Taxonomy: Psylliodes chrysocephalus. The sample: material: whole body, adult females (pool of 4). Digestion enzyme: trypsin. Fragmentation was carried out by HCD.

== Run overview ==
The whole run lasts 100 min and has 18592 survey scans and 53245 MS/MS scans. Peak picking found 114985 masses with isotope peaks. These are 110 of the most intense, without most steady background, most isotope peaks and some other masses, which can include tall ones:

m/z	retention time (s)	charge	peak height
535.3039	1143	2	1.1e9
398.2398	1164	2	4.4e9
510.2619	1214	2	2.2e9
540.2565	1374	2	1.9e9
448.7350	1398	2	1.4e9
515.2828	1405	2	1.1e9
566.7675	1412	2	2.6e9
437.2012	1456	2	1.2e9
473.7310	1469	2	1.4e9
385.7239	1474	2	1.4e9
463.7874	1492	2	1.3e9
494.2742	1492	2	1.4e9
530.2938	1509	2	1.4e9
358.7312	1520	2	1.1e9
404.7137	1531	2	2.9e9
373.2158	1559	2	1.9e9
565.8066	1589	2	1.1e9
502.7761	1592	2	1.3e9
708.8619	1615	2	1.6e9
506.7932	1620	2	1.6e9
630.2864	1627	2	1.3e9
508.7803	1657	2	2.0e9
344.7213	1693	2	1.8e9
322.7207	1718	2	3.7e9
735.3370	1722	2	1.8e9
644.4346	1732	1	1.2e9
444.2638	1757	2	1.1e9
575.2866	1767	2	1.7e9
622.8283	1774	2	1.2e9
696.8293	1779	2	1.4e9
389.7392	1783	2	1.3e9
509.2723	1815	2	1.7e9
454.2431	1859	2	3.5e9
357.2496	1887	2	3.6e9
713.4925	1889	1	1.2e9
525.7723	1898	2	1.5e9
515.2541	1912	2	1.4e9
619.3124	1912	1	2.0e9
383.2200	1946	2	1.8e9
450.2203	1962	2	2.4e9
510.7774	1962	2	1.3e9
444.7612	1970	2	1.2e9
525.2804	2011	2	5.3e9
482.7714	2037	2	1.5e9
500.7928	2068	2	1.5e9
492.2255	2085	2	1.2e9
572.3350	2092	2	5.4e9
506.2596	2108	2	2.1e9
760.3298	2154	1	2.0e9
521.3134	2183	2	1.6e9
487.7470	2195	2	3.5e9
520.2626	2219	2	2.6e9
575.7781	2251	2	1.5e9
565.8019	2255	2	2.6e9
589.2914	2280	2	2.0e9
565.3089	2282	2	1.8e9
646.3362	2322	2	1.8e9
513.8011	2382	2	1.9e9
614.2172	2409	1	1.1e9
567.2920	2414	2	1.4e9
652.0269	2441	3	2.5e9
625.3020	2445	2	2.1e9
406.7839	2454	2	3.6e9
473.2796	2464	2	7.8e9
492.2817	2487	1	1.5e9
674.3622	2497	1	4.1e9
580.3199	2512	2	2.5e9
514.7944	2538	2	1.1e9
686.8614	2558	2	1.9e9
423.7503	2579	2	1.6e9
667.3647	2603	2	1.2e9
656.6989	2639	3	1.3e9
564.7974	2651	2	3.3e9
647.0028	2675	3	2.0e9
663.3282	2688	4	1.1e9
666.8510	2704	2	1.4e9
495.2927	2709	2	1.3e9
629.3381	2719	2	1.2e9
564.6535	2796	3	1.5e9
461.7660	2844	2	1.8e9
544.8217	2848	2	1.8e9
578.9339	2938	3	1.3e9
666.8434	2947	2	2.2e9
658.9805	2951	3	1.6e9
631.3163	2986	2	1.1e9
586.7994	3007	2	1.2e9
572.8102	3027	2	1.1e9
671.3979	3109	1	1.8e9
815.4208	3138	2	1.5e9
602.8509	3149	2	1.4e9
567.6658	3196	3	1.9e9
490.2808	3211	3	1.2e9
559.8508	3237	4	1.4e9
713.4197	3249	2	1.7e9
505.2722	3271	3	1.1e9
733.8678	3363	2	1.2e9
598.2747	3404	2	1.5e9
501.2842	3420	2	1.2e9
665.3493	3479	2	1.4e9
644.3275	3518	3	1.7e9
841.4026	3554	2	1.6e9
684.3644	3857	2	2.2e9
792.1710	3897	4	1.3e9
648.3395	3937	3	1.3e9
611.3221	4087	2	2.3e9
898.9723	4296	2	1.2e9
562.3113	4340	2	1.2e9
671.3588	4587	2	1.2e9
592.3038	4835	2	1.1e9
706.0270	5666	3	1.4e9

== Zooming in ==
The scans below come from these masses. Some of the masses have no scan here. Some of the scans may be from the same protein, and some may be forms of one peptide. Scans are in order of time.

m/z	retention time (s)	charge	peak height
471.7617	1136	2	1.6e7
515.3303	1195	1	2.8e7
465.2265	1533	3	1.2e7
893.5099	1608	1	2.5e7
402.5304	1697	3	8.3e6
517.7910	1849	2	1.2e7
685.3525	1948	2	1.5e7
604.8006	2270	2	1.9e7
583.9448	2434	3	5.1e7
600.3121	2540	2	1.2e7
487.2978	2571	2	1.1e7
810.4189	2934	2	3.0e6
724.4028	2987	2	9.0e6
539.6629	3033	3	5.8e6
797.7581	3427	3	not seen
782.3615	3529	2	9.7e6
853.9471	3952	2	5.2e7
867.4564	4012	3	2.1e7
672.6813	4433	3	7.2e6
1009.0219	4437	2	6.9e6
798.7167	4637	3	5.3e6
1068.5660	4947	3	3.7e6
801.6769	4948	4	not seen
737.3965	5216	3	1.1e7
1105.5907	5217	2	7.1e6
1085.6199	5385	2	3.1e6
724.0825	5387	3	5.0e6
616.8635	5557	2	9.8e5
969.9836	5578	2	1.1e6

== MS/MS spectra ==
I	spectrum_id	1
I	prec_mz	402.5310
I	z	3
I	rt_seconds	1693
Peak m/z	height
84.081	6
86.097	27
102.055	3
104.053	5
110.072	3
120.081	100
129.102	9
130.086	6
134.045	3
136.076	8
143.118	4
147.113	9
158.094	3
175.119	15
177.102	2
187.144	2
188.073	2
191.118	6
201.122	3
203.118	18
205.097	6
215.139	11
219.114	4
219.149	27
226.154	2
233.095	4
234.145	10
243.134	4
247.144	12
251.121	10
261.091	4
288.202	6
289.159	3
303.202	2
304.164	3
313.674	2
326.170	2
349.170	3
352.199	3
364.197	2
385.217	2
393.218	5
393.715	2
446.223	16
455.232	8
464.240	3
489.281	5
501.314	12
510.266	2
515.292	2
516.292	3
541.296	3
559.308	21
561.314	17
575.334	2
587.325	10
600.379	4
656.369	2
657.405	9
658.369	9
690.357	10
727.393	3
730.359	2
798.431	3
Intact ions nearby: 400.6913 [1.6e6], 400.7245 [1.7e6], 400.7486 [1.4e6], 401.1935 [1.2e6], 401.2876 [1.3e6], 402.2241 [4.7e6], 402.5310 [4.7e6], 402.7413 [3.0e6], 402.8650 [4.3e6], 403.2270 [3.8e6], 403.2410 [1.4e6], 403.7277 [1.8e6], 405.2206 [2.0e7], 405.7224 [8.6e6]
What it could be:
1) FMEATHWGVK: 99%
From: Peptidase M14 domain-containing protein (PSYICH_LOCUS12121, A0A9P0D5D6)
Interpreted peaks: 147.11: y1, 303.20: y3, 489.28: y4, 313.67: y5²⁺, 727.39: y6, 364.20: y6²⁺, 798.43: y7, 464.24: y8²⁺, 129.10: y1-H2O, 130.09: y1-NH3, 455.23: y8-H2O²⁺, 251.12: a2, 84.08: imm. K-NH3, 102.06: imm. E, 104.05: imm. M, 110.07: imm. H, 120.08: imm. F

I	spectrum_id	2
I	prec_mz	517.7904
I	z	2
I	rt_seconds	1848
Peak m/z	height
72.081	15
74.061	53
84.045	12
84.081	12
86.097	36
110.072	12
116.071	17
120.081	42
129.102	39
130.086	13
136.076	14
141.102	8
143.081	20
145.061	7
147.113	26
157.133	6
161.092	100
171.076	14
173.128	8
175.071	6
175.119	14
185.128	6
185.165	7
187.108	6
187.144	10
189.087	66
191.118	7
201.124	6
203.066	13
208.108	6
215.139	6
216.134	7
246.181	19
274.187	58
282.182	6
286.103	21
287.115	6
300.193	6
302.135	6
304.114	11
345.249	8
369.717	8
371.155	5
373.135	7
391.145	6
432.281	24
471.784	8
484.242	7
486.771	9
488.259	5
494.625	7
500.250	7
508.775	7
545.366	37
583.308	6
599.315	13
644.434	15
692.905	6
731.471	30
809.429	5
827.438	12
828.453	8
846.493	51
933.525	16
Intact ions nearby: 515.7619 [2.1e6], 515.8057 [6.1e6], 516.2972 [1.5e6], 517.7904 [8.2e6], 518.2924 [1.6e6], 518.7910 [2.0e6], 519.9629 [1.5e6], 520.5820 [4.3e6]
What it could be:
1) TSDSVLSVVK: 99%
From: Succinyl-CoA:3-ketoacid-coenzyme A transferase (PSYICH_LOCUS3813, A0A9P0G913)
Interpreted peaks: 147.11: y1, 246.18: y2, 345.25: y3, 432.28: y4, 545.37: y5, 644.43: y6, 731.47: y7, 846.49: y8, 933.53: y9, 189.09: b2, 304.11: b3, 391.15: b4, 129.10: y1-H2O, 130.09: y1-NH3, 171.08: b2-H2O, 286.10: b3-H2O, 373.14: b4-H2O, 74.06: a1, 161.09: a2, 173.13: internal LS-CO, 175.07: internal SD-CO, 187.11: internal SV, 201.12: internal LS, 203.07: internal SD, 282.18: internal SVL-H2O, 300.19: internal SVL, 302.14: internal DSV, 72.08: imm. V, 84.08: imm. K-NH3, 86.10: imm. L/I

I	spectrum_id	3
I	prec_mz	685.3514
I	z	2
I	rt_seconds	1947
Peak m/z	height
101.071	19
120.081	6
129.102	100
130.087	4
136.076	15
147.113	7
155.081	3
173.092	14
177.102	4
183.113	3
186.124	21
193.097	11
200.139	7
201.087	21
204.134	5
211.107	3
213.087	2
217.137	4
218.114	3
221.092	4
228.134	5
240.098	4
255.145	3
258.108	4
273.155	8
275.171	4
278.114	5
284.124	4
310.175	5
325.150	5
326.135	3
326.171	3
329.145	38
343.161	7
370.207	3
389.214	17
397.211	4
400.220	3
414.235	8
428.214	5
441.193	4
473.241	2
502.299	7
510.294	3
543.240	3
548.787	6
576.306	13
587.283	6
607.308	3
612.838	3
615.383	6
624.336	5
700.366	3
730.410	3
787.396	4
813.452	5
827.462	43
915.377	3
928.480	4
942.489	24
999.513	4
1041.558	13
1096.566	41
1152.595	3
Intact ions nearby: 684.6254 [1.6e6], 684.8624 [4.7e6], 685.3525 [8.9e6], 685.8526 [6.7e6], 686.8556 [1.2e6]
What it could be:
1) AEQVDPDLINAGK: 99%
From: Succinyl-CoA:3-ketoacid-coenzyme A transferase (PSYICH_LOCUS3813, A0A9P0G913)
Interpreted peaks: 147.11: y1, 204.13: y2, 275.17: y3, 389.21: y4, 502.30: y5, 615.38: y6, 730.41: y7, 827.46: y8, 414.24: y8²⁺, 942.49: y9, 1041.56: y10, 201.09: b2, 329.15: b3, 428.21: b4, 543.24: b5, 129.10: y1-H2O, 130.09: y1-NH3, 186.12: y2-H2O, 1152.60: y11-NH3, 576.31: y11-H2O²⁺, 173.09: a2, 400.22: a4, 326.17: internal PDL, 343.16: internal QVD, 624.34: internal PDLINA, 101.07: imm. Q

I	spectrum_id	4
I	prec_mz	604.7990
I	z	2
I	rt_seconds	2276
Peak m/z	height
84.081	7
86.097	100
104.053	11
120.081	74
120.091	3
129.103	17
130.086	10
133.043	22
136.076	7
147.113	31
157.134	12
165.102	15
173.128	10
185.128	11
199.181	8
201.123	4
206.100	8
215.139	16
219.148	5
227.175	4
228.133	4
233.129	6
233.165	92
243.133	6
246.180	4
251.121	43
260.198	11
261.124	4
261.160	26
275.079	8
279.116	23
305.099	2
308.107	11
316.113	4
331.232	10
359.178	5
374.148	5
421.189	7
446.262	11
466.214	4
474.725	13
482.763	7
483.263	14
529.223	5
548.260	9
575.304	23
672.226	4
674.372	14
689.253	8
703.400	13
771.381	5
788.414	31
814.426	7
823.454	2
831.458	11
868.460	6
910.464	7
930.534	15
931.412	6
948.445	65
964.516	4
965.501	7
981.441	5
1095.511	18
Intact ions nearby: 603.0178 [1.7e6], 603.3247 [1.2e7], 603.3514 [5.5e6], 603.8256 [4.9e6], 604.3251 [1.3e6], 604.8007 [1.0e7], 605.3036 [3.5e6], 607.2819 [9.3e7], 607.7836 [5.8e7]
What it could be:
1) IFC[Carbamidomethyl]NVEDAIK: 90%
From: Succinyl-CoA:3-ketoacid-coenzyme A transferase (PSYICH_LOCUS3813, A0A9P0G913)
Interpreted peaks: 147.11: y1, 260.20: y2, 331.23: y3, 446.26: y4, 575.30: y5, 674.37: y6, 788.41: y7, 948.45: y8, 474.73: y8²⁺, 1095.51: y9, 548.26: y9²⁺, 261.16: b2, 421.19: b3, 129.10: y1-H2O, 130.09: y1-NH3, 771.38: y7-NH3, 466.21: y8-NH3²⁺, 233.17: a2, 157.13: internal AI-CO, 185.13: internal AI, 275.08: internal C[Carbamidomethyl]N, 308.11: internal FC[Carbamidomethyl], 316.11: internal EDA, 374.15: internal C[Carbamidomethyl]NV, 84.08: imm. K-NH3, 86.10: imm. L/I, 120.08: imm. F, 133.04: imm. C(cam)

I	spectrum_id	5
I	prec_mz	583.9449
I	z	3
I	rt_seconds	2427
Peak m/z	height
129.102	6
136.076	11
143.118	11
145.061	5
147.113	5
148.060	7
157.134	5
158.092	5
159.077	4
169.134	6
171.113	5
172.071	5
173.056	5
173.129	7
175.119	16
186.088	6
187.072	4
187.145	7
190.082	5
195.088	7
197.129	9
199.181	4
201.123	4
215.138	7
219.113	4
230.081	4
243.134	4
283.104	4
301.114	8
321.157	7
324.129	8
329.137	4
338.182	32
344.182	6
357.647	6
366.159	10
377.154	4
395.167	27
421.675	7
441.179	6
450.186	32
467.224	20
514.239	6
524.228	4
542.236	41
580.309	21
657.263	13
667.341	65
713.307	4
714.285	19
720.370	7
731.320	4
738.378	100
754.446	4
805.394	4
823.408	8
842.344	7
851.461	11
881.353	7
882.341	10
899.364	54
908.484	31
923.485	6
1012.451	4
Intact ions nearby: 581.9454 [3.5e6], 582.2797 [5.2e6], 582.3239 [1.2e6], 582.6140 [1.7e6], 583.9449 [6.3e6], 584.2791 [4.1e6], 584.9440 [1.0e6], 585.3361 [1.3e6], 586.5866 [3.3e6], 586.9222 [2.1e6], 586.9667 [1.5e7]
What it could be: no confident match

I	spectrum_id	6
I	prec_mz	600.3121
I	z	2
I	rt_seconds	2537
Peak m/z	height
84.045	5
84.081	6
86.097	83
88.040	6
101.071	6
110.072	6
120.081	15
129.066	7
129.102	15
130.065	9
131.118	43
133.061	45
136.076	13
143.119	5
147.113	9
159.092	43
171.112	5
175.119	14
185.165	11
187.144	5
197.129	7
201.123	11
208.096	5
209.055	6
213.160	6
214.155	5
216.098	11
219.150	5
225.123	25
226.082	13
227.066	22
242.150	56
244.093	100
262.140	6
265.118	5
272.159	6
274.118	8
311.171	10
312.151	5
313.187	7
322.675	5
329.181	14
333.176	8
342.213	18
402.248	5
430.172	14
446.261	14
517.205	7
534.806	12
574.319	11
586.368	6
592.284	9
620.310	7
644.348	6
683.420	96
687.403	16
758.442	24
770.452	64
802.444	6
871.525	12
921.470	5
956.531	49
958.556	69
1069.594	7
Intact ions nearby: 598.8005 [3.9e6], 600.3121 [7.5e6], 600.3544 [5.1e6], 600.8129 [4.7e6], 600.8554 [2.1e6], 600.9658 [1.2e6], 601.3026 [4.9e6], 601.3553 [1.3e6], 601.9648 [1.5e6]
What it could be:
1) DQWSPALQVR: 99%
From: UBC core domain-containing protein (PSYICH_LOCUS3513, A0A9P0CMF1)
Interpreted peaks: 175.12: y1, 402.25: y3, 586.37: y5, 683.42: y6, 342.21: y6²⁺, 770.45: y7, 956.53: y8, 244.09: b2, 430.17: b3, 517.21: b4, 226.08: b2-H2O, 227.07: b2-NH3, 88.04: a1, 216.10: a2, 274.12: internal WS, 313.19: internal ALQ, 84.05: imm. Q-NH3, 86.10: imm. L/I, 101.07: imm. Q, 159.09: imm. W
Probable second peptide in the scan: LQSLALQLADK, charge 2, m/z 600.35; its peaks: 147.11: y1, 242.15: b2, 262.14: y2, 329.18: b3, 333.18: y3, 446.26: y4, 574.32: y5, 687.40: y6, 758.44: y7, 871.53: y8, 958.56: y9

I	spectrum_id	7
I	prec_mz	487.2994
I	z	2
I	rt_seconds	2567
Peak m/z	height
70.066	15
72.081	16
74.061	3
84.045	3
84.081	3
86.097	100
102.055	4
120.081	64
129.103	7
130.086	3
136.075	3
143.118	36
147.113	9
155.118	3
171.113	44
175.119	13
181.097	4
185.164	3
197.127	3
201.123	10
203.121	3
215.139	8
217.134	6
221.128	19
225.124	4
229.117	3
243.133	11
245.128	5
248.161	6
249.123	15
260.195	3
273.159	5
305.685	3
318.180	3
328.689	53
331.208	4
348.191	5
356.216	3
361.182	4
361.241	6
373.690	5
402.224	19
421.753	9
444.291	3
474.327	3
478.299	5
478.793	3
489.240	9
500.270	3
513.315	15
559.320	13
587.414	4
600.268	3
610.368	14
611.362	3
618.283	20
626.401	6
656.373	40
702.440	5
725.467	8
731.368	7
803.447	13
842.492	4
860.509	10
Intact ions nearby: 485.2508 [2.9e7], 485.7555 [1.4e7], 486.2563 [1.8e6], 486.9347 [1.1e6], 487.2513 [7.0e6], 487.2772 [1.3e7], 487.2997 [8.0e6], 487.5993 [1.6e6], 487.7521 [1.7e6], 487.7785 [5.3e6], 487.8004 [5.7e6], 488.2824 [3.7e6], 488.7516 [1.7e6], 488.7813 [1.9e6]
What it could be:
1) LGTDLLLTK: 99%
From: Peptidase M14 domain-containing protein (PSYICH_LOCUS12121, A0A9P0D5D6)
Interpreted peaks: 147.11: y1, 248.16: y2, 361.24: y3, 474.33: y4, 587.41: y5, 702.44: y6, 860.51: y8, 171.11: b2, 500.27: b5, 129.10: y1-H2O, 130.09: y1-NH3, 842.49: y8-H2O, 421.75: y8-H2O²⁺, 143.12: a2, 478.30: precursor-H2O²⁺, 478.79: precursor-NH3²⁺, 74.06: imm. T, 84.08: imm. K-NH3, 86.10: imm. L/I

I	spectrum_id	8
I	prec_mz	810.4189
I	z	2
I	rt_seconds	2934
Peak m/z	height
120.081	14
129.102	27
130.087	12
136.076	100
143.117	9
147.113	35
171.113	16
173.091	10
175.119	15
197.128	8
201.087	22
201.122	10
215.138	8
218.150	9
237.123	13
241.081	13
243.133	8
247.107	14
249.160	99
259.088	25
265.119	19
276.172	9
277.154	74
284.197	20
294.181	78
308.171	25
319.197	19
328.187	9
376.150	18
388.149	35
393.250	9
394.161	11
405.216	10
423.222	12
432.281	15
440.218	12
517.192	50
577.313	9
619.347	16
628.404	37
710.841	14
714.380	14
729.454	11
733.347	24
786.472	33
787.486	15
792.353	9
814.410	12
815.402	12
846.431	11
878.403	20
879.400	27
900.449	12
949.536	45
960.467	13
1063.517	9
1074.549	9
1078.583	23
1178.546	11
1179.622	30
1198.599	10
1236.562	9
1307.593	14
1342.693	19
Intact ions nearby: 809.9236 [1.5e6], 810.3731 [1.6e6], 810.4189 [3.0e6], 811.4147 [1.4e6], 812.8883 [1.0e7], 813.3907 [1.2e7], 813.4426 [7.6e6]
What it could be:
1) YLYTEYGTPVLTAK as its M+1 isotope: 90%
From: Peptidase M14 domain-containing protein (PSYICH_LOCUS12121, A0A9P0D5D6)
Interpreted peaks: 147.11: y1, 218.15: y2, 319.20: y3, 432.28: y4, 628.40: y6, 729.45: y7, 786.47: y8, 949.54: y9, 1078.58: y10, 1179.62: y11, 1342.69: y12, 277.15: b2, 440.22: b3, 129.10: y1-H2O, 130.09: y1-NH3, 201.12: y2-NH3, 249.16: a2, 173.09: internal TA, 197.13: internal PV, 215.14: internal LT, 237.12: internal YT-CO, 247.11: internal YT-H2O, 265.12: internal YT, 376.15: internal YTE-H2O, 394.16: internal YTE, 136.08: imm. Y

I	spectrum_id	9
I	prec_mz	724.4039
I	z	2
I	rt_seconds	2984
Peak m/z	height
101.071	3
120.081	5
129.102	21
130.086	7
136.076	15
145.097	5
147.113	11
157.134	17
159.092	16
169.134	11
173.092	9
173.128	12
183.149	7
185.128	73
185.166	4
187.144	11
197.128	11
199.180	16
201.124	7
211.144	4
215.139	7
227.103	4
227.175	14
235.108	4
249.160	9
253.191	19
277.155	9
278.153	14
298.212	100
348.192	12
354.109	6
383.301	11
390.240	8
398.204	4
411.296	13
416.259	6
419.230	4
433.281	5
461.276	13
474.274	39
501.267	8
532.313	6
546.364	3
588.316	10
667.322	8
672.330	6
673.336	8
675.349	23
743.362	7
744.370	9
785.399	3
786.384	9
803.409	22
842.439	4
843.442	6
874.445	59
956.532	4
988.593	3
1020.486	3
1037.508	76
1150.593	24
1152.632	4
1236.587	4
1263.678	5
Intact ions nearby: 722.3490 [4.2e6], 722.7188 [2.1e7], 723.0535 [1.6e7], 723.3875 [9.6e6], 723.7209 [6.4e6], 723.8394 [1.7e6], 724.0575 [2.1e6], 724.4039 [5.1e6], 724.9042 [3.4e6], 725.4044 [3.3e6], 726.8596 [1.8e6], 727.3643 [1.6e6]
What it could be:
1) LALLYAQSNPVMK: 99%
From: Peptidase M14 domain-containing protein (PSYICH_LOCUS12121, A0A9P0D5D6)
Interpreted peaks: 147.11: y1, 278.15: y2, 474.27: y4, 588.32: y5, 675.35: y6, 803.41: y7, 874.45: y8, 1037.51: y9, 1150.59: y10, 1263.68: y11, 185.13: b2, 298.21: b3, 411.30: b4, 129.10: y1-H2O, 130.09: y1-NH3, 785.40: y7-H2O, 786.38: y7-NH3, 1020.49: y9-NH3, 1152.63: b11-H2O, 157.13: a2, 383.30: a4, 169.13: internal PV-CO, 197.13: internal PV, 199.18: internal LL-CO, 227.18: internal LL, 235.11: internal YA, 249.16: internal LY-CO, 277.16: internal LY, 348.19: internal LYA, 390.24: internal LLY, 398.20: internal SNPV, 461.28: internal ALLY, 101.07: imm. Q, 136.08: imm. Y

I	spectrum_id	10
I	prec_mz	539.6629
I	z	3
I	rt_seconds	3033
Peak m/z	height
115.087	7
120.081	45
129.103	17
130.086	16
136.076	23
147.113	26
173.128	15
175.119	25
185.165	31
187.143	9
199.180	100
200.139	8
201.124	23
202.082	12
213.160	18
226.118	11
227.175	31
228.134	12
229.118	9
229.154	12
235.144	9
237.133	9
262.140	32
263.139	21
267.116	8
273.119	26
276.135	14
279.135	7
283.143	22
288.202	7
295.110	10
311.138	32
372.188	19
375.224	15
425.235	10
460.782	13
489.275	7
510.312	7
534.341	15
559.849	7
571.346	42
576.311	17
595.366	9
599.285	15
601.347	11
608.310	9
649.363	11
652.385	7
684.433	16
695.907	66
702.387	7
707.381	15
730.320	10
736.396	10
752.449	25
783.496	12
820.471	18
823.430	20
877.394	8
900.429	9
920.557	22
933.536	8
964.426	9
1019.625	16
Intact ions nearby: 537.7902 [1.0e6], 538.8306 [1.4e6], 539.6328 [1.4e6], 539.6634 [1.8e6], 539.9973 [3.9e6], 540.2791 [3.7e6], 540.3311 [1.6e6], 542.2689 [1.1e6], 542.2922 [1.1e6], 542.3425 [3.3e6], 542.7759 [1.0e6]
What it could be:
1) ILSNAVVHVIPVIDK: 99%
From: Peptidase M14 domain-containing protein (PSYICH_LOCUS12121, A0A9P0D5D6)
Interpreted peaks: 147.11: y1, 262.14: y2, 375.22: y3, 571.35: y5, 684.43: y6, 783.50: y7, 920.56: y8, 460.78: y8²⁺, 1019.63: y9, 510.31: y9²⁺, 559.85: y10²⁺, 595.37: y11²⁺, 652.39: y12²⁺, 695.91: y13²⁺, 752.45: y14²⁺, 227.18: b2, 129.10: y1-H2O, 130.09: y1-NH3, 199.18: a2, 173.13: internal LS-CO, 185.17: internal VI-CO, 201.12: internal LS, 202.08: internal SN, 213.16: internal VI, 229.12: internal ID, 237.13: internal VH, 273.12: internal SNA, 372.19: internal SNAV

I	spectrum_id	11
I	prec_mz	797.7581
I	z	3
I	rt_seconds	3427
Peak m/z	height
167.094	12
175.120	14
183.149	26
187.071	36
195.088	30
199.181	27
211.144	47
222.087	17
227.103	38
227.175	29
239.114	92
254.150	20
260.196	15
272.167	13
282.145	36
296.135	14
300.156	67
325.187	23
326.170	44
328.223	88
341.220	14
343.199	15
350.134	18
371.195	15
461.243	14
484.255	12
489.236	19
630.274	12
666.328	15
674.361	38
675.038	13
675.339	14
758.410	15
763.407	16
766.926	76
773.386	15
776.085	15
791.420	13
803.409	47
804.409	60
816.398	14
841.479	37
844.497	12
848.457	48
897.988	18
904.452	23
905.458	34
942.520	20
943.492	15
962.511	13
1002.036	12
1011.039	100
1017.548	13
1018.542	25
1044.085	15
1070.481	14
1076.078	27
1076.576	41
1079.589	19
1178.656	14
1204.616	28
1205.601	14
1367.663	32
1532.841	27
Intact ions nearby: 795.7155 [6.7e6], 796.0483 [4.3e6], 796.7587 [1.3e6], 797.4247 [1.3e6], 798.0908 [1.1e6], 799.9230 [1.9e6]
What it could be:
1) EGLAPEVYPGSIVHTPAGVEALGK: 90%
From: Peptidase M14 domain-containing protein (PSYICH_LOCUS12121, A0A9P0D5D6)
Interpreted peaks: 841.48: y9, 942.52: y10, 1079.59: y11, 1178.66: y12, 1532.84: y16, 766.93: y16²⁺, 848.46: y17²⁺, 897.99: y18²⁺, 962.51: y19²⁺, 1011.04: y20²⁺, 187.07: b2, 300.16: b3, 371.20: b4, 758.41: y16-NH3²⁺, 1002.04: y20-H2O²⁺, 282.15: b3-H2O, 343.20: a4, 325.19: internal PAGV, 326.17: internal PEV, 489.24: internal PEVY

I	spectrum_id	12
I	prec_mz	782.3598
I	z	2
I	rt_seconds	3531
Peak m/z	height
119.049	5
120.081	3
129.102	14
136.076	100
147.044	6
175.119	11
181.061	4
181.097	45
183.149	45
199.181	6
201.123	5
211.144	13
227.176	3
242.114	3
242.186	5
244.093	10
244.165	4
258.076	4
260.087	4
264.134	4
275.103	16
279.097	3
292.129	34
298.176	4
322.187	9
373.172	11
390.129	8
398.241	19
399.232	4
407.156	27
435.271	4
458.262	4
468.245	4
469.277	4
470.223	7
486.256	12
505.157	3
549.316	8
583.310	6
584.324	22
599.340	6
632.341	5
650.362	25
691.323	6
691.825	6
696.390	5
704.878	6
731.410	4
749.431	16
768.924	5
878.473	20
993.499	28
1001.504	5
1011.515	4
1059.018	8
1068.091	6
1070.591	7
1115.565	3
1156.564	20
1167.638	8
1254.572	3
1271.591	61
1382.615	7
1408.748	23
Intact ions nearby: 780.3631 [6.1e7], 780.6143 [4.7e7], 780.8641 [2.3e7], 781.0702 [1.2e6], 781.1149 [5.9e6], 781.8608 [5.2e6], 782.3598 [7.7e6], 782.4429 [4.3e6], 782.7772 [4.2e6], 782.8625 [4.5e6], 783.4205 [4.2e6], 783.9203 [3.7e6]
What it could be:
1) YQDYDEVTNLFR as its M+1 isotope: 99%
From: Peptidase M14 domain-containing protein (PSYICH_LOCUS12121, A0A9P0D5D6)
Interpreted peaks: 175.12: y1, 322.19: y2, 435.27: y3, 549.32: y4, 650.36: y5, 749.43: y6, 878.47: y7, 993.50: y8, 1156.56: y9, 1271.59: y10, 292.13: b2, 407.16: b3, 1254.57: y10-NH3, 1382.62: y11-NH3, 691.32: y11-H2O²⁺, 275.10: b2-NH3, 390.13: b3-NH3, 264.13: a2, 201.12: internal VT, 244.09: internal QD, 279.10: internal DY, 120.08: imm. F, 136.08: imm. Y, 691.83: y11-H2O²⁺+i

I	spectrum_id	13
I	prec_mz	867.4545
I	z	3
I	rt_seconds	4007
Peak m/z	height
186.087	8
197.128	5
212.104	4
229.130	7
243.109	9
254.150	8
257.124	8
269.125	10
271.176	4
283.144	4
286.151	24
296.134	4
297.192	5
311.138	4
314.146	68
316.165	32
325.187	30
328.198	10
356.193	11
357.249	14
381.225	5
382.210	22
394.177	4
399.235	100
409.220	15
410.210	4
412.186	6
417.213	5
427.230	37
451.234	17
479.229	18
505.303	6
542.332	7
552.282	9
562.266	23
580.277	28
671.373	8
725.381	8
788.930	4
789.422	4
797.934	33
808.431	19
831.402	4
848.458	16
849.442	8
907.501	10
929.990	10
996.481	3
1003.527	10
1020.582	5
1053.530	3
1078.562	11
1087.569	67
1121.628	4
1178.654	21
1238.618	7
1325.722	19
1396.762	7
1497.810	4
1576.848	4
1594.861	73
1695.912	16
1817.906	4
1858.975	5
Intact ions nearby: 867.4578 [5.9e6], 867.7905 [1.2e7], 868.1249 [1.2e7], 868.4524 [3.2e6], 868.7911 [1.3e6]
What it could be:
1) AGGAGIPAFYTPTAFGTLVHEGGAPIK: 99%
From: Succinyl-CoA:3-ketoacid-coenzyme A transferase (PSYICH_LOCUS3813, A0A9P0G913)
Interpreted peaks: 357.25: y3, 542.33: y6, 671.37: y7, 808.43: y8, 907.50: y9, 1020.58: y10, 1121.63: y11, 1178.65: y12, 1325.72: y13, 1396.76: y14, 1497.81: y15, 1594.86: y16, 797.93: y16²⁺, 1695.91: y17, 848.46: y17²⁺, 1858.98: y18, 929.99: y18²⁺, 1003.53: y19²⁺, 1087.57: y21²⁺, 186.09: b3, 257.12: b4, 314.15: b5, 427.23: b6, 1576.85: y16-H2O, 788.93: y16-H2O²⁺, 789.42: y16-NH3²⁺, 1078.56: y21-H2O²⁺, 296.13: b5-H2O, 409.22: b6-H2O, 229.13: a4, 286.15: a5, 399.24: a6, 243.11: internal GGAG, 283.14: internal FY-CO, 311.14: internal FY, 316.17: internal PAF, 394.18: internal FYT-H2O, 412.19: internal FYT, 417.21: internal PTAF, 479.23: internal PAFY, 580.28: internal PAFYT

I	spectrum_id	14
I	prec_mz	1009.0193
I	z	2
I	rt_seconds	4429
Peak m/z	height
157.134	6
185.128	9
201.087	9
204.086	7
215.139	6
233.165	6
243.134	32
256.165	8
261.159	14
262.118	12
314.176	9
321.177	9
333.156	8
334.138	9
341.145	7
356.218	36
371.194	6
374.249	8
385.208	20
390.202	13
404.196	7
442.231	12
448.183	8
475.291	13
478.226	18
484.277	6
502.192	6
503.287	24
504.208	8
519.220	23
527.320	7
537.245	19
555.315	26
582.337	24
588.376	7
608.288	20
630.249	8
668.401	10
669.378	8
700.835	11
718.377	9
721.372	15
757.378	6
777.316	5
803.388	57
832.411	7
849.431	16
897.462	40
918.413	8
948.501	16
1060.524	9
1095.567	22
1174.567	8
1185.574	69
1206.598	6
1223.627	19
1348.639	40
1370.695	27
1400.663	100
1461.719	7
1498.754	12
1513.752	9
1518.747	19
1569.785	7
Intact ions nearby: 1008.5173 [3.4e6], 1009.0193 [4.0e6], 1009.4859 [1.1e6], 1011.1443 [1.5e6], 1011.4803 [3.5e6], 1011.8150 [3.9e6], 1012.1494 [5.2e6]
What it could be:
1) LELFLPENYPMSPPNVR as its M+1 isotope: 99%
From: UBC core domain-containing protein (PSYICH_LOCUS3513, A0A9P0CMF1)
Interpreted peaks: 582.34: y5, 897.46: y8, 1060.52: y9, 1174.57: y10, 1400.66: y12, 700.84: y12²⁺, 1513.75: y13, 757.38: y13²⁺, 243.13: b2, 356.22: b3, 503.29: b4, 215.14: a2, 475.29: a4, 341.15: internal PEN, 390.20: internal ELF, 504.21: internal PENY

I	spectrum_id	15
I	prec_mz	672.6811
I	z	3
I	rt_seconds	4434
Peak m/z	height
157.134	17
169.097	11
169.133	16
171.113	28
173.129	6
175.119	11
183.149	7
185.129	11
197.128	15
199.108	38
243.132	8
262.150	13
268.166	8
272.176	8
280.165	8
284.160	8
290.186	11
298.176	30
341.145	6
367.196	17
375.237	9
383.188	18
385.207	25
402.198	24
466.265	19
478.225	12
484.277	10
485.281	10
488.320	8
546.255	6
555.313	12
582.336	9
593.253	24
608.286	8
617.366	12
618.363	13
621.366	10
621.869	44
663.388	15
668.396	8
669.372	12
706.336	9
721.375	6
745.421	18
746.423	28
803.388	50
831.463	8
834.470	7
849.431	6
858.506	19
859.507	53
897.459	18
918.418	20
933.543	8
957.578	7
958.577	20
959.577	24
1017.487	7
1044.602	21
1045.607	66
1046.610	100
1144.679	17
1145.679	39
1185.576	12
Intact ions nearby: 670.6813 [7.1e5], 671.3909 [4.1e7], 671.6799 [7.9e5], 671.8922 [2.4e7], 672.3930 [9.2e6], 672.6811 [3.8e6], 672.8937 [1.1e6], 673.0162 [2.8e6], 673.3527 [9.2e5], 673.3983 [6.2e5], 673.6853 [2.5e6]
What it could be:
1) LELFLPENYPMSPPNVR: 90%
From: UBC core domain-containing protein (PSYICH_LOCUS3513, A0A9P0CMF1)
Interpreted peaks: 175.12: y1, 485.28: y4, 582.34: y5, 669.37: y6, 897.46: y8, 243.13: b2
Probable second peptide in the scan: TPVSVLQELLSR, charge 2, m/z 671.39; its peaks: 199.11: b2, 262.15: y2, 298.18: b3, 375.24: y3, 385.21: b4, 484.28: b5, 488.32: y4, 745.42: y6, 858.51: y7, 957.58: y8, 1044.60: y9

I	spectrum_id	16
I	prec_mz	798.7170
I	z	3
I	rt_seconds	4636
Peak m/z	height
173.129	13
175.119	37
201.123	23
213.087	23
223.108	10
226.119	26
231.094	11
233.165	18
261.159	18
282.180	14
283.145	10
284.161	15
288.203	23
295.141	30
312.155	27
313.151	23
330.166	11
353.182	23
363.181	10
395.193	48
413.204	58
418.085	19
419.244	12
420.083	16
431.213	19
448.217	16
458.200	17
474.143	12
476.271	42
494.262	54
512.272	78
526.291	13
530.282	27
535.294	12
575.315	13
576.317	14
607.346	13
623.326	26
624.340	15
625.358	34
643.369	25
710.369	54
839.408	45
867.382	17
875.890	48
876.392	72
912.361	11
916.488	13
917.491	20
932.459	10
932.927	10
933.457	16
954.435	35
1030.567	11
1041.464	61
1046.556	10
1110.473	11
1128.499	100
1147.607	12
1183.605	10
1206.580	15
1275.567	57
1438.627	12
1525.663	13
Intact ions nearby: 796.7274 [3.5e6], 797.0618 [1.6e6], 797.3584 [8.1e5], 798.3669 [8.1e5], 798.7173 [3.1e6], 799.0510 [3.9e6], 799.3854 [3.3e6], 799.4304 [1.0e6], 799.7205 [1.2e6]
What it could be:
1) ETVTVIPGASYFSSDESFGMIR as its M+1 isotope: 99%
From: Succinyl-CoA:3-ketoacid-coenzyme A transferase (PSYICH_LOCUS3813, A0A9P0G913)
Interpreted peaks: 175.12: y1, 288.20: y2, 419.24: y3, 710.37: y6, 839.41: y7, 954.44: y8, 1041.46: y9, 1128.50: y10, 1275.57: y11, 1438.63: y12, 1525.66: y13, 875.89: y16²⁺, 231.09: b2, 330.17: b3, 431.21: b4, 530.28: b5, 643.37: b6, 867.38: y16-NH3²⁺, 213.09: b2-H2O, 312.16: b3-H2O, 413.20: b4-H2O, 512.27: b5-H2O, 625.36: b6-H2O, 173.13: internal TV-CO, 201.12: internal TV, 226.12: internal PGA, 313.15: internal PGAS, 876.39: y16²⁺+i

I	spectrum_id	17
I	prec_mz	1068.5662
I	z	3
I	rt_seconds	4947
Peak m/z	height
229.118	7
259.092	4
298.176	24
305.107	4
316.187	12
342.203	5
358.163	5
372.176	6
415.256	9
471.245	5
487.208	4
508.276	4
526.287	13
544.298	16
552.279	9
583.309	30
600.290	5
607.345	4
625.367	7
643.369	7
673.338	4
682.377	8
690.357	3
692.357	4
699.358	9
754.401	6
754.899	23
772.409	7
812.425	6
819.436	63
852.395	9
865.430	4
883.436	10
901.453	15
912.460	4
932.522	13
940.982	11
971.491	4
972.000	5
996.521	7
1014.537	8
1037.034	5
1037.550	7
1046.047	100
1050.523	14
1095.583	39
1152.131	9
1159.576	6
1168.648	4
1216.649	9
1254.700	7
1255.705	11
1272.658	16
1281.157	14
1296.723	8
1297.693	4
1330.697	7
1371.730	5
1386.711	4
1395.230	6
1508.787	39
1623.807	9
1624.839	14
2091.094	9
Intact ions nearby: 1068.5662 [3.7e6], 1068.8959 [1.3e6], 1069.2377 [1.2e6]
What it could be:
1) TTIVEVEEIVPLGSIDPDQVHLPGIYVDR: 99%
From: Succinyl-CoA:3-ketoacid-coenzyme A transferase (PSYICH_LOCUS3813, A0A9P0G913)
Interpreted peaks: 552.28: y4, 819.44: y7, 932.52: y8, 1168.65: y10, 1508.79: y13, 754.90: y13²⁺, 1623.81: y14, 912.46: y16²⁺, 940.98: y17²⁺, 2091.09: y19, 1046.05: y19²⁺, 1095.58: y20²⁺, 1152.13: y21²⁺, 1216.65: y22²⁺, 1281.16: y23²⁺, 1330.70: y24²⁺, 1395.23: y25²⁺, 316.19: b3, 415.26: b4, 544.30: b5, 643.37: b6, 772.41: b7, 901.45: b8, 1014.54: b9, 1037.03: y19-H2O²⁺, 1272.66: y23-NH3²⁺, 1386.71: y25-NH3²⁺, 298.18: b3-H2O, 526.29: b5-H2O, 754.40: b7-H2O, 883.44: b8-H2O, 996.52: b9-H2O, 229.12: internal VE, 259.09: internal EE, 342.20: internal IVE, 358.16: internal EVE, 372.18: internal EEI, 471.25: internal VEEI, 487.21: internal EVEE, 583.31: internal PLGSID, 690.36: internal PDQVHL

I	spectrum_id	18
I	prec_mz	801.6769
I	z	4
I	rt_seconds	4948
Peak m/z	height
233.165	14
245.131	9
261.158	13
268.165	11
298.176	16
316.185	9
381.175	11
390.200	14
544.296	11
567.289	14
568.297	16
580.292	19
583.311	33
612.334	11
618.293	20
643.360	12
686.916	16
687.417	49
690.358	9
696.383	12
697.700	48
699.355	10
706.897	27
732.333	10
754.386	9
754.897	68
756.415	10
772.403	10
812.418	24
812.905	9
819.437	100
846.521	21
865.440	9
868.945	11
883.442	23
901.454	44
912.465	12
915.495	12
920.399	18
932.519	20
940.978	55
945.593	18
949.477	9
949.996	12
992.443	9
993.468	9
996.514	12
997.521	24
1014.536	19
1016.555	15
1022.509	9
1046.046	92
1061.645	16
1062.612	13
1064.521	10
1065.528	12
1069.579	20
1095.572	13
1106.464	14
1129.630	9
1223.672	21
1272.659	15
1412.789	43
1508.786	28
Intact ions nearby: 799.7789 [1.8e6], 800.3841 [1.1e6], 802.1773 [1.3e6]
The same neutral mass as scan 17, in a different charge state and at about the same time. Shared peaks include that scan's y7, y8, y13, y13²⁺, y16²⁺, y17²⁺, y19²⁺ and y20²⁺.
What it could be:
1) TTIVEVEEIVPLGSIDPDQVHLPGIYVDR: 99%
From: Succinyl-CoA:3-ketoacid-coenzyme A transferase (PSYICH_LOCUS3813, A0A9P0G913)
Interpreted peaks: 819.44: y7, 932.52: y8, 1069.58: y9, 1508.79: y13, 754.90: y13²⁺, 812.42: y14²⁺, 868.95: y15²⁺, 912.47: y16²⁺, 940.98: y17²⁺, 997.52: y18²⁺, 1046.05: y19²⁺, 697.70: y19³⁺, 1095.57: y20²⁺, 316.19: b3, 544.30: b5, 643.36: b6, 772.40: b7, 901.45: b8, 1014.54: b9, 915.50: y8-NH3, 1272.66: y23-NH3²⁺, 298.18: b3-H2O, 883.44: b8-H2O, 996.51: b9-H2O, 268.17: internal PLG, 583.31: internal PLGSID, 690.36: internal PDQVHL

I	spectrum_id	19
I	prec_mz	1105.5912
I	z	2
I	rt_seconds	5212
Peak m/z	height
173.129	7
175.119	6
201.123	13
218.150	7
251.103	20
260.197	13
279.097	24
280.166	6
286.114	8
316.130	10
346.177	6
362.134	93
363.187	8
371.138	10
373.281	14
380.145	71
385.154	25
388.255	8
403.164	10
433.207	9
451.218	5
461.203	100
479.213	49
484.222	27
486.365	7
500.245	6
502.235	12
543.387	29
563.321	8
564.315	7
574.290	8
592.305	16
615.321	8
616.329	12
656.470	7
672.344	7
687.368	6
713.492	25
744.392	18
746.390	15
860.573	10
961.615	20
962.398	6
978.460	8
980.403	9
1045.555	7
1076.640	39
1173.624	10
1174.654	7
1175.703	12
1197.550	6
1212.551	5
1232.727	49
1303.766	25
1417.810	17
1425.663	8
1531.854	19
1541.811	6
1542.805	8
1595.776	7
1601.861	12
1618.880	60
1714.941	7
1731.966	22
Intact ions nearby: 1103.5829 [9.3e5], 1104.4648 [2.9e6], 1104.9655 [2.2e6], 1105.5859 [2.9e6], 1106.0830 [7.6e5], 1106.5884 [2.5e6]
What it could be:
1) DYTVISNNAGVDTFGLGLLLK: 99%
From: Succinyl-CoA:3-ketoacid-coenzyme A transferase (PSYICH_LOCUS3813, A0A9P0G913)
Interpreted peaks: 260.20: y2, 373.28: y3, 486.37: y4, 543.39: y5, 656.47: y6, 713.49: y7, 961.62: y9, 1076.64: y10, 1175.70: y11, 1232.73: y12, 1303.77: y13, 1417.81: y14, 1531.85: y15, 1618.88: y16, 1731.97: y17, 279.10: b2, 380.15: b3, 479.21: b4, 978.46: b9, 1601.86: y16-NH3, 1714.94: y17-NH3, 362.13: b3-H2O, 461.20: b4-H2O, 574.29: b5-H2O, 251.10: a2, 451.22: a4, 173.13: internal TV-CO, 201.12: internal TV

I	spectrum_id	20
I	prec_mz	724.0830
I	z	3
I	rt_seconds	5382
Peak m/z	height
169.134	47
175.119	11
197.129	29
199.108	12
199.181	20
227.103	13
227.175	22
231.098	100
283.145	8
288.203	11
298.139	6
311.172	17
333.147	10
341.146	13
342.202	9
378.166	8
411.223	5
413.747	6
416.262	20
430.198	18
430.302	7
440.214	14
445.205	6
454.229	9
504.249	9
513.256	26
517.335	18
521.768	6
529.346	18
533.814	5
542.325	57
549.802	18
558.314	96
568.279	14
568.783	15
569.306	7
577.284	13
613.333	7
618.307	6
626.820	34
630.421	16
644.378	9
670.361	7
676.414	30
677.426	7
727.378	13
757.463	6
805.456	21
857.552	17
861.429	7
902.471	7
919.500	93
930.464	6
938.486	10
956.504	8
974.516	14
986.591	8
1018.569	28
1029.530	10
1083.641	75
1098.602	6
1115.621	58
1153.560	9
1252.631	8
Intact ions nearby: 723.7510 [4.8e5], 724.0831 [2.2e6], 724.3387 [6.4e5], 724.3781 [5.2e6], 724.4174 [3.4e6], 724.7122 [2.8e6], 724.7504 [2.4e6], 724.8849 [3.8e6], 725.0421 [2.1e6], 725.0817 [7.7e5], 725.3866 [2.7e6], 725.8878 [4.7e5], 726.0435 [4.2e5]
What it could be:
1) LLVGGFGLC[Carbamidomethyl]GIPENLISGLLK: 99%
From: Succinyl-CoA:3-ketoacid-coenzyme A transferase (PSYICH_LOCUS3813, A0A9P0G913)
Interpreted peaks: 430.30: y4, 517.34: y5, 630.42: y6, 857.55: y8, 986.59: y9, 1083.64: y10, 542.33: y10²⁺, 227.18: b2, 644.38: b7, 757.46: b8, 974.52: b10, 533.81: y10-NH3²⁺, 956.50: b10-H2O, 199.18: a2, 341.15: internal PEN, 454.23: internal IPEN

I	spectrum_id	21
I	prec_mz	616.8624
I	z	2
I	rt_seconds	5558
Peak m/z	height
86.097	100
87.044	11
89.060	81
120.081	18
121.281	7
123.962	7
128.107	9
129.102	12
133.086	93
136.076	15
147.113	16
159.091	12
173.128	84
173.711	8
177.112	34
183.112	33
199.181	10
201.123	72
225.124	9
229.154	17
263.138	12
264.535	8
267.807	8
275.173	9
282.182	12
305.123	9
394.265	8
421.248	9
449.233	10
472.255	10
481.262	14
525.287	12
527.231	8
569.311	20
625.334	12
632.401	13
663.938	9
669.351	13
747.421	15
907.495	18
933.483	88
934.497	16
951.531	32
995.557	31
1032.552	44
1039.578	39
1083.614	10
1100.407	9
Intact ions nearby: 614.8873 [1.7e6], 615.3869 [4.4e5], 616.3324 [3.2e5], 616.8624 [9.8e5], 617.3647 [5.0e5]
What it could be: no reliable match

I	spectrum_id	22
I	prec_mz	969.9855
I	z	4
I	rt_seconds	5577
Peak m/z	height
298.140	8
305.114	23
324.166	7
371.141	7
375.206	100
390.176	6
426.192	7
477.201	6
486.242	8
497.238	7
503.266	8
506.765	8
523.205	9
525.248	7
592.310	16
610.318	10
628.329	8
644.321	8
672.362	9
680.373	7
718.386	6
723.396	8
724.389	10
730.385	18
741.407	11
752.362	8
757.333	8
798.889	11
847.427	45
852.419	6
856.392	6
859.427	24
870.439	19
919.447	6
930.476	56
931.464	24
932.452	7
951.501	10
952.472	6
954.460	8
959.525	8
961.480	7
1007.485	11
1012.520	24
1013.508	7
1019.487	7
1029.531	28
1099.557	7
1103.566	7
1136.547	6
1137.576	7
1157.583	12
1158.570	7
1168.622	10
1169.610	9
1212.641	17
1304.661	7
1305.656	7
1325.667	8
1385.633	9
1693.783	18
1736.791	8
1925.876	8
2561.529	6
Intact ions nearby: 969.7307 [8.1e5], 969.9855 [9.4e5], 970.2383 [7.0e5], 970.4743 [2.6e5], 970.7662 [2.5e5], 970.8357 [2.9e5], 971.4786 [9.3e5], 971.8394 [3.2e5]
What it could be:
1) ENGLTLIEVAEGVGVEDILSTTGC[Carbamidomethyl]NFQVAENLQPMK as its M+1 isotope: 90%
From: Succinyl-CoA:3-ketoacid-coenzyme A transferase (PSYICH_LOCUS3813, A0A9P0G913)
Interpreted peaks: 375.21: y3, 503.27: y4, 730.39: y6, 859.43: y7, 930.48: y8, 1029.53: y9, 1157.58: y10, 1304.66: y11, 1736.79: y15, 919.45: y16²⁺, 1019.49: y18²⁺, 1325.67: y24²⁺, 628.33: b6, 741.41: b7, 1169.61: b11, 486.24: y4-NH3, 1012.52: y9-NH3, 506.77: y9-NH3²⁺, 644.32: y11-NH3²⁺, 497.24: b5-H2O, 610.32: b6-H2O, 723.40: b7-H2O, 724.39: b7-NH3, 951.50: b9-H2O, 390.18: internal NFQ, 1305.66: y11+i

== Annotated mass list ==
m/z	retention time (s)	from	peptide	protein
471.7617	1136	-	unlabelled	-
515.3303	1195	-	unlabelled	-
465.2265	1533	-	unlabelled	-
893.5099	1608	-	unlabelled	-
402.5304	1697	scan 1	FMEATHWGVK	Peptidase M14 domain-containing protein (A0A9P0D5D6)
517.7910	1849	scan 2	TSDSVLSVVK	Succinyl-CoA:3-ketoacid-coenzyme A transferase (A0A9P0G913)
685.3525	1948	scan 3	AEQVDPDLINAGK	Succinyl-CoA:3-ketoacid-coenzyme A transferase (A0A9P0G913)
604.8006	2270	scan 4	IFC[Carbamidomethyl]NVEDAIK	Succinyl-CoA:3-ketoacid-coenzyme A transferase (A0A9P0G913)
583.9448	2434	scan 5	unlabelled	-
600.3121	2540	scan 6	DQWSPALQVR	UBC core domain-containing protein (A0A9P0CMF1)
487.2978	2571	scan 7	LGTDLLLTK	Peptidase M14 domain-containing protein (A0A9P0D5D6)
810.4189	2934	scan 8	YLYTEYGTPVLTAK as its M+1 isotope	Peptidase M14 domain-containing protein (A0A9P0D5D6)
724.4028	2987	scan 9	LALLYAQSNPVMK	Peptidase M14 domain-containing protein (A0A9P0D5D6)
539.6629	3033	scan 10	ILSNAVVHVIPVIDK	Peptidase M14 domain-containing protein (A0A9P0D5D6)
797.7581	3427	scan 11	EGLAPEVYPGSIVHTPAGVEALGK	Peptidase M14 domain-containing protein (A0A9P0D5D6)
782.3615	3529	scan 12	YQDYDEVTNLFR as its M+1 isotope	Peptidase M14 domain-containing protein (A0A9P0D5D6)
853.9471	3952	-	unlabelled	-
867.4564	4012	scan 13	AGGAGIPAFYTPTAFGTLVHEGGAPIK	Succinyl-CoA:3-ketoacid-coenzyme A transferase (A0A9P0G913)
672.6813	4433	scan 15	LELFLPENYPMSPPNVR	UBC core domain-containing protein (A0A9P0CMF1)
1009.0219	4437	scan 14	LELFLPENYPMSPPNVR as its M+1 isotope	UBC core domain-containing protein (A0A9P0CMF1)
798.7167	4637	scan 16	ETVTVIPGASYFSSDESFGMIR as its M+1 isotope	Succinyl-CoA:3-ketoacid-coenzyme A transferase (A0A9P0G913)
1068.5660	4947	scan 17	TTIVEVEEIVPLGSIDPDQVHLPGIYVDR	Succinyl-CoA:3-ketoacid-coenzyme A transferase (A0A9P0G913)
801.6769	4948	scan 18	TTIVEVEEIVPLGSIDPDQVHLPGIYVDR	Succinyl-CoA:3-ketoacid-coenzyme A transferase (A0A9P0G913)
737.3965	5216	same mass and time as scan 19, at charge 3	DYTVISNNAGVDTFGLGLLLK	Succinyl-CoA:3-ketoacid-coenzyme A transferase (A0A9P0G913)
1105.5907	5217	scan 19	DYTVISNNAGVDTFGLGLLLK	Succinyl-CoA:3-ketoacid-coenzyme A transferase (A0A9P0G913)
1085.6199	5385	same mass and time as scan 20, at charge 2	LLVGGFGLC[Carbamidomethyl]GIPENLISGLLK	Succinyl-CoA:3-ketoacid-coenzyme A transferase (A0A9P0G913)
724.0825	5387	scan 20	LLVGGFGLC[Carbamidomethyl]GIPENLISGLLK	Succinyl-CoA:3-ketoacid-coenzyme A transferase (A0A9P0G913)
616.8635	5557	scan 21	unlabelled	-
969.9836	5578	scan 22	ENGLTLIEVAEGVGVEDILSTTGC[Carbamidomethyl]NFQVAENLQPMK as its M+1 isotope	Succinyl-CoA:3-ketoacid-coenzyme A transferase (A0A9P0G913)

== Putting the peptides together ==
- Scans 1, 7, 8, 9, 10, 11 and 12: 7 peptides of Peptidase M14 domain-containing protein (PSYICH_LOCUS12121, A0A9P0D5D6). These scans cover residues 33-44, 243-255, 324-333, 925-939, 1053-1075 and 1186-1209 of its 1414 residues.
- Scans 2, 3, 4, 13, 16, 17, 18, 19, 20 and 22: 9 peptides of Succinyl-CoA:3-ketoacid-coenzyme A transferase (PSYICH_LOCUS3813, A0A9P0G913). These scans cover residues 45-54, 62-82, 87-107, 150-176, 243-271, 290-299, 361-395 and 486-521 of its 527 residues.
- Scans 6, 14 and 15: 2 peptides of UBC core domain-containing protein (PSYICH_LOCUS3513, A0A9P0CMF1). These scans cover residues 55-71 and 94-103 of its 151 residues.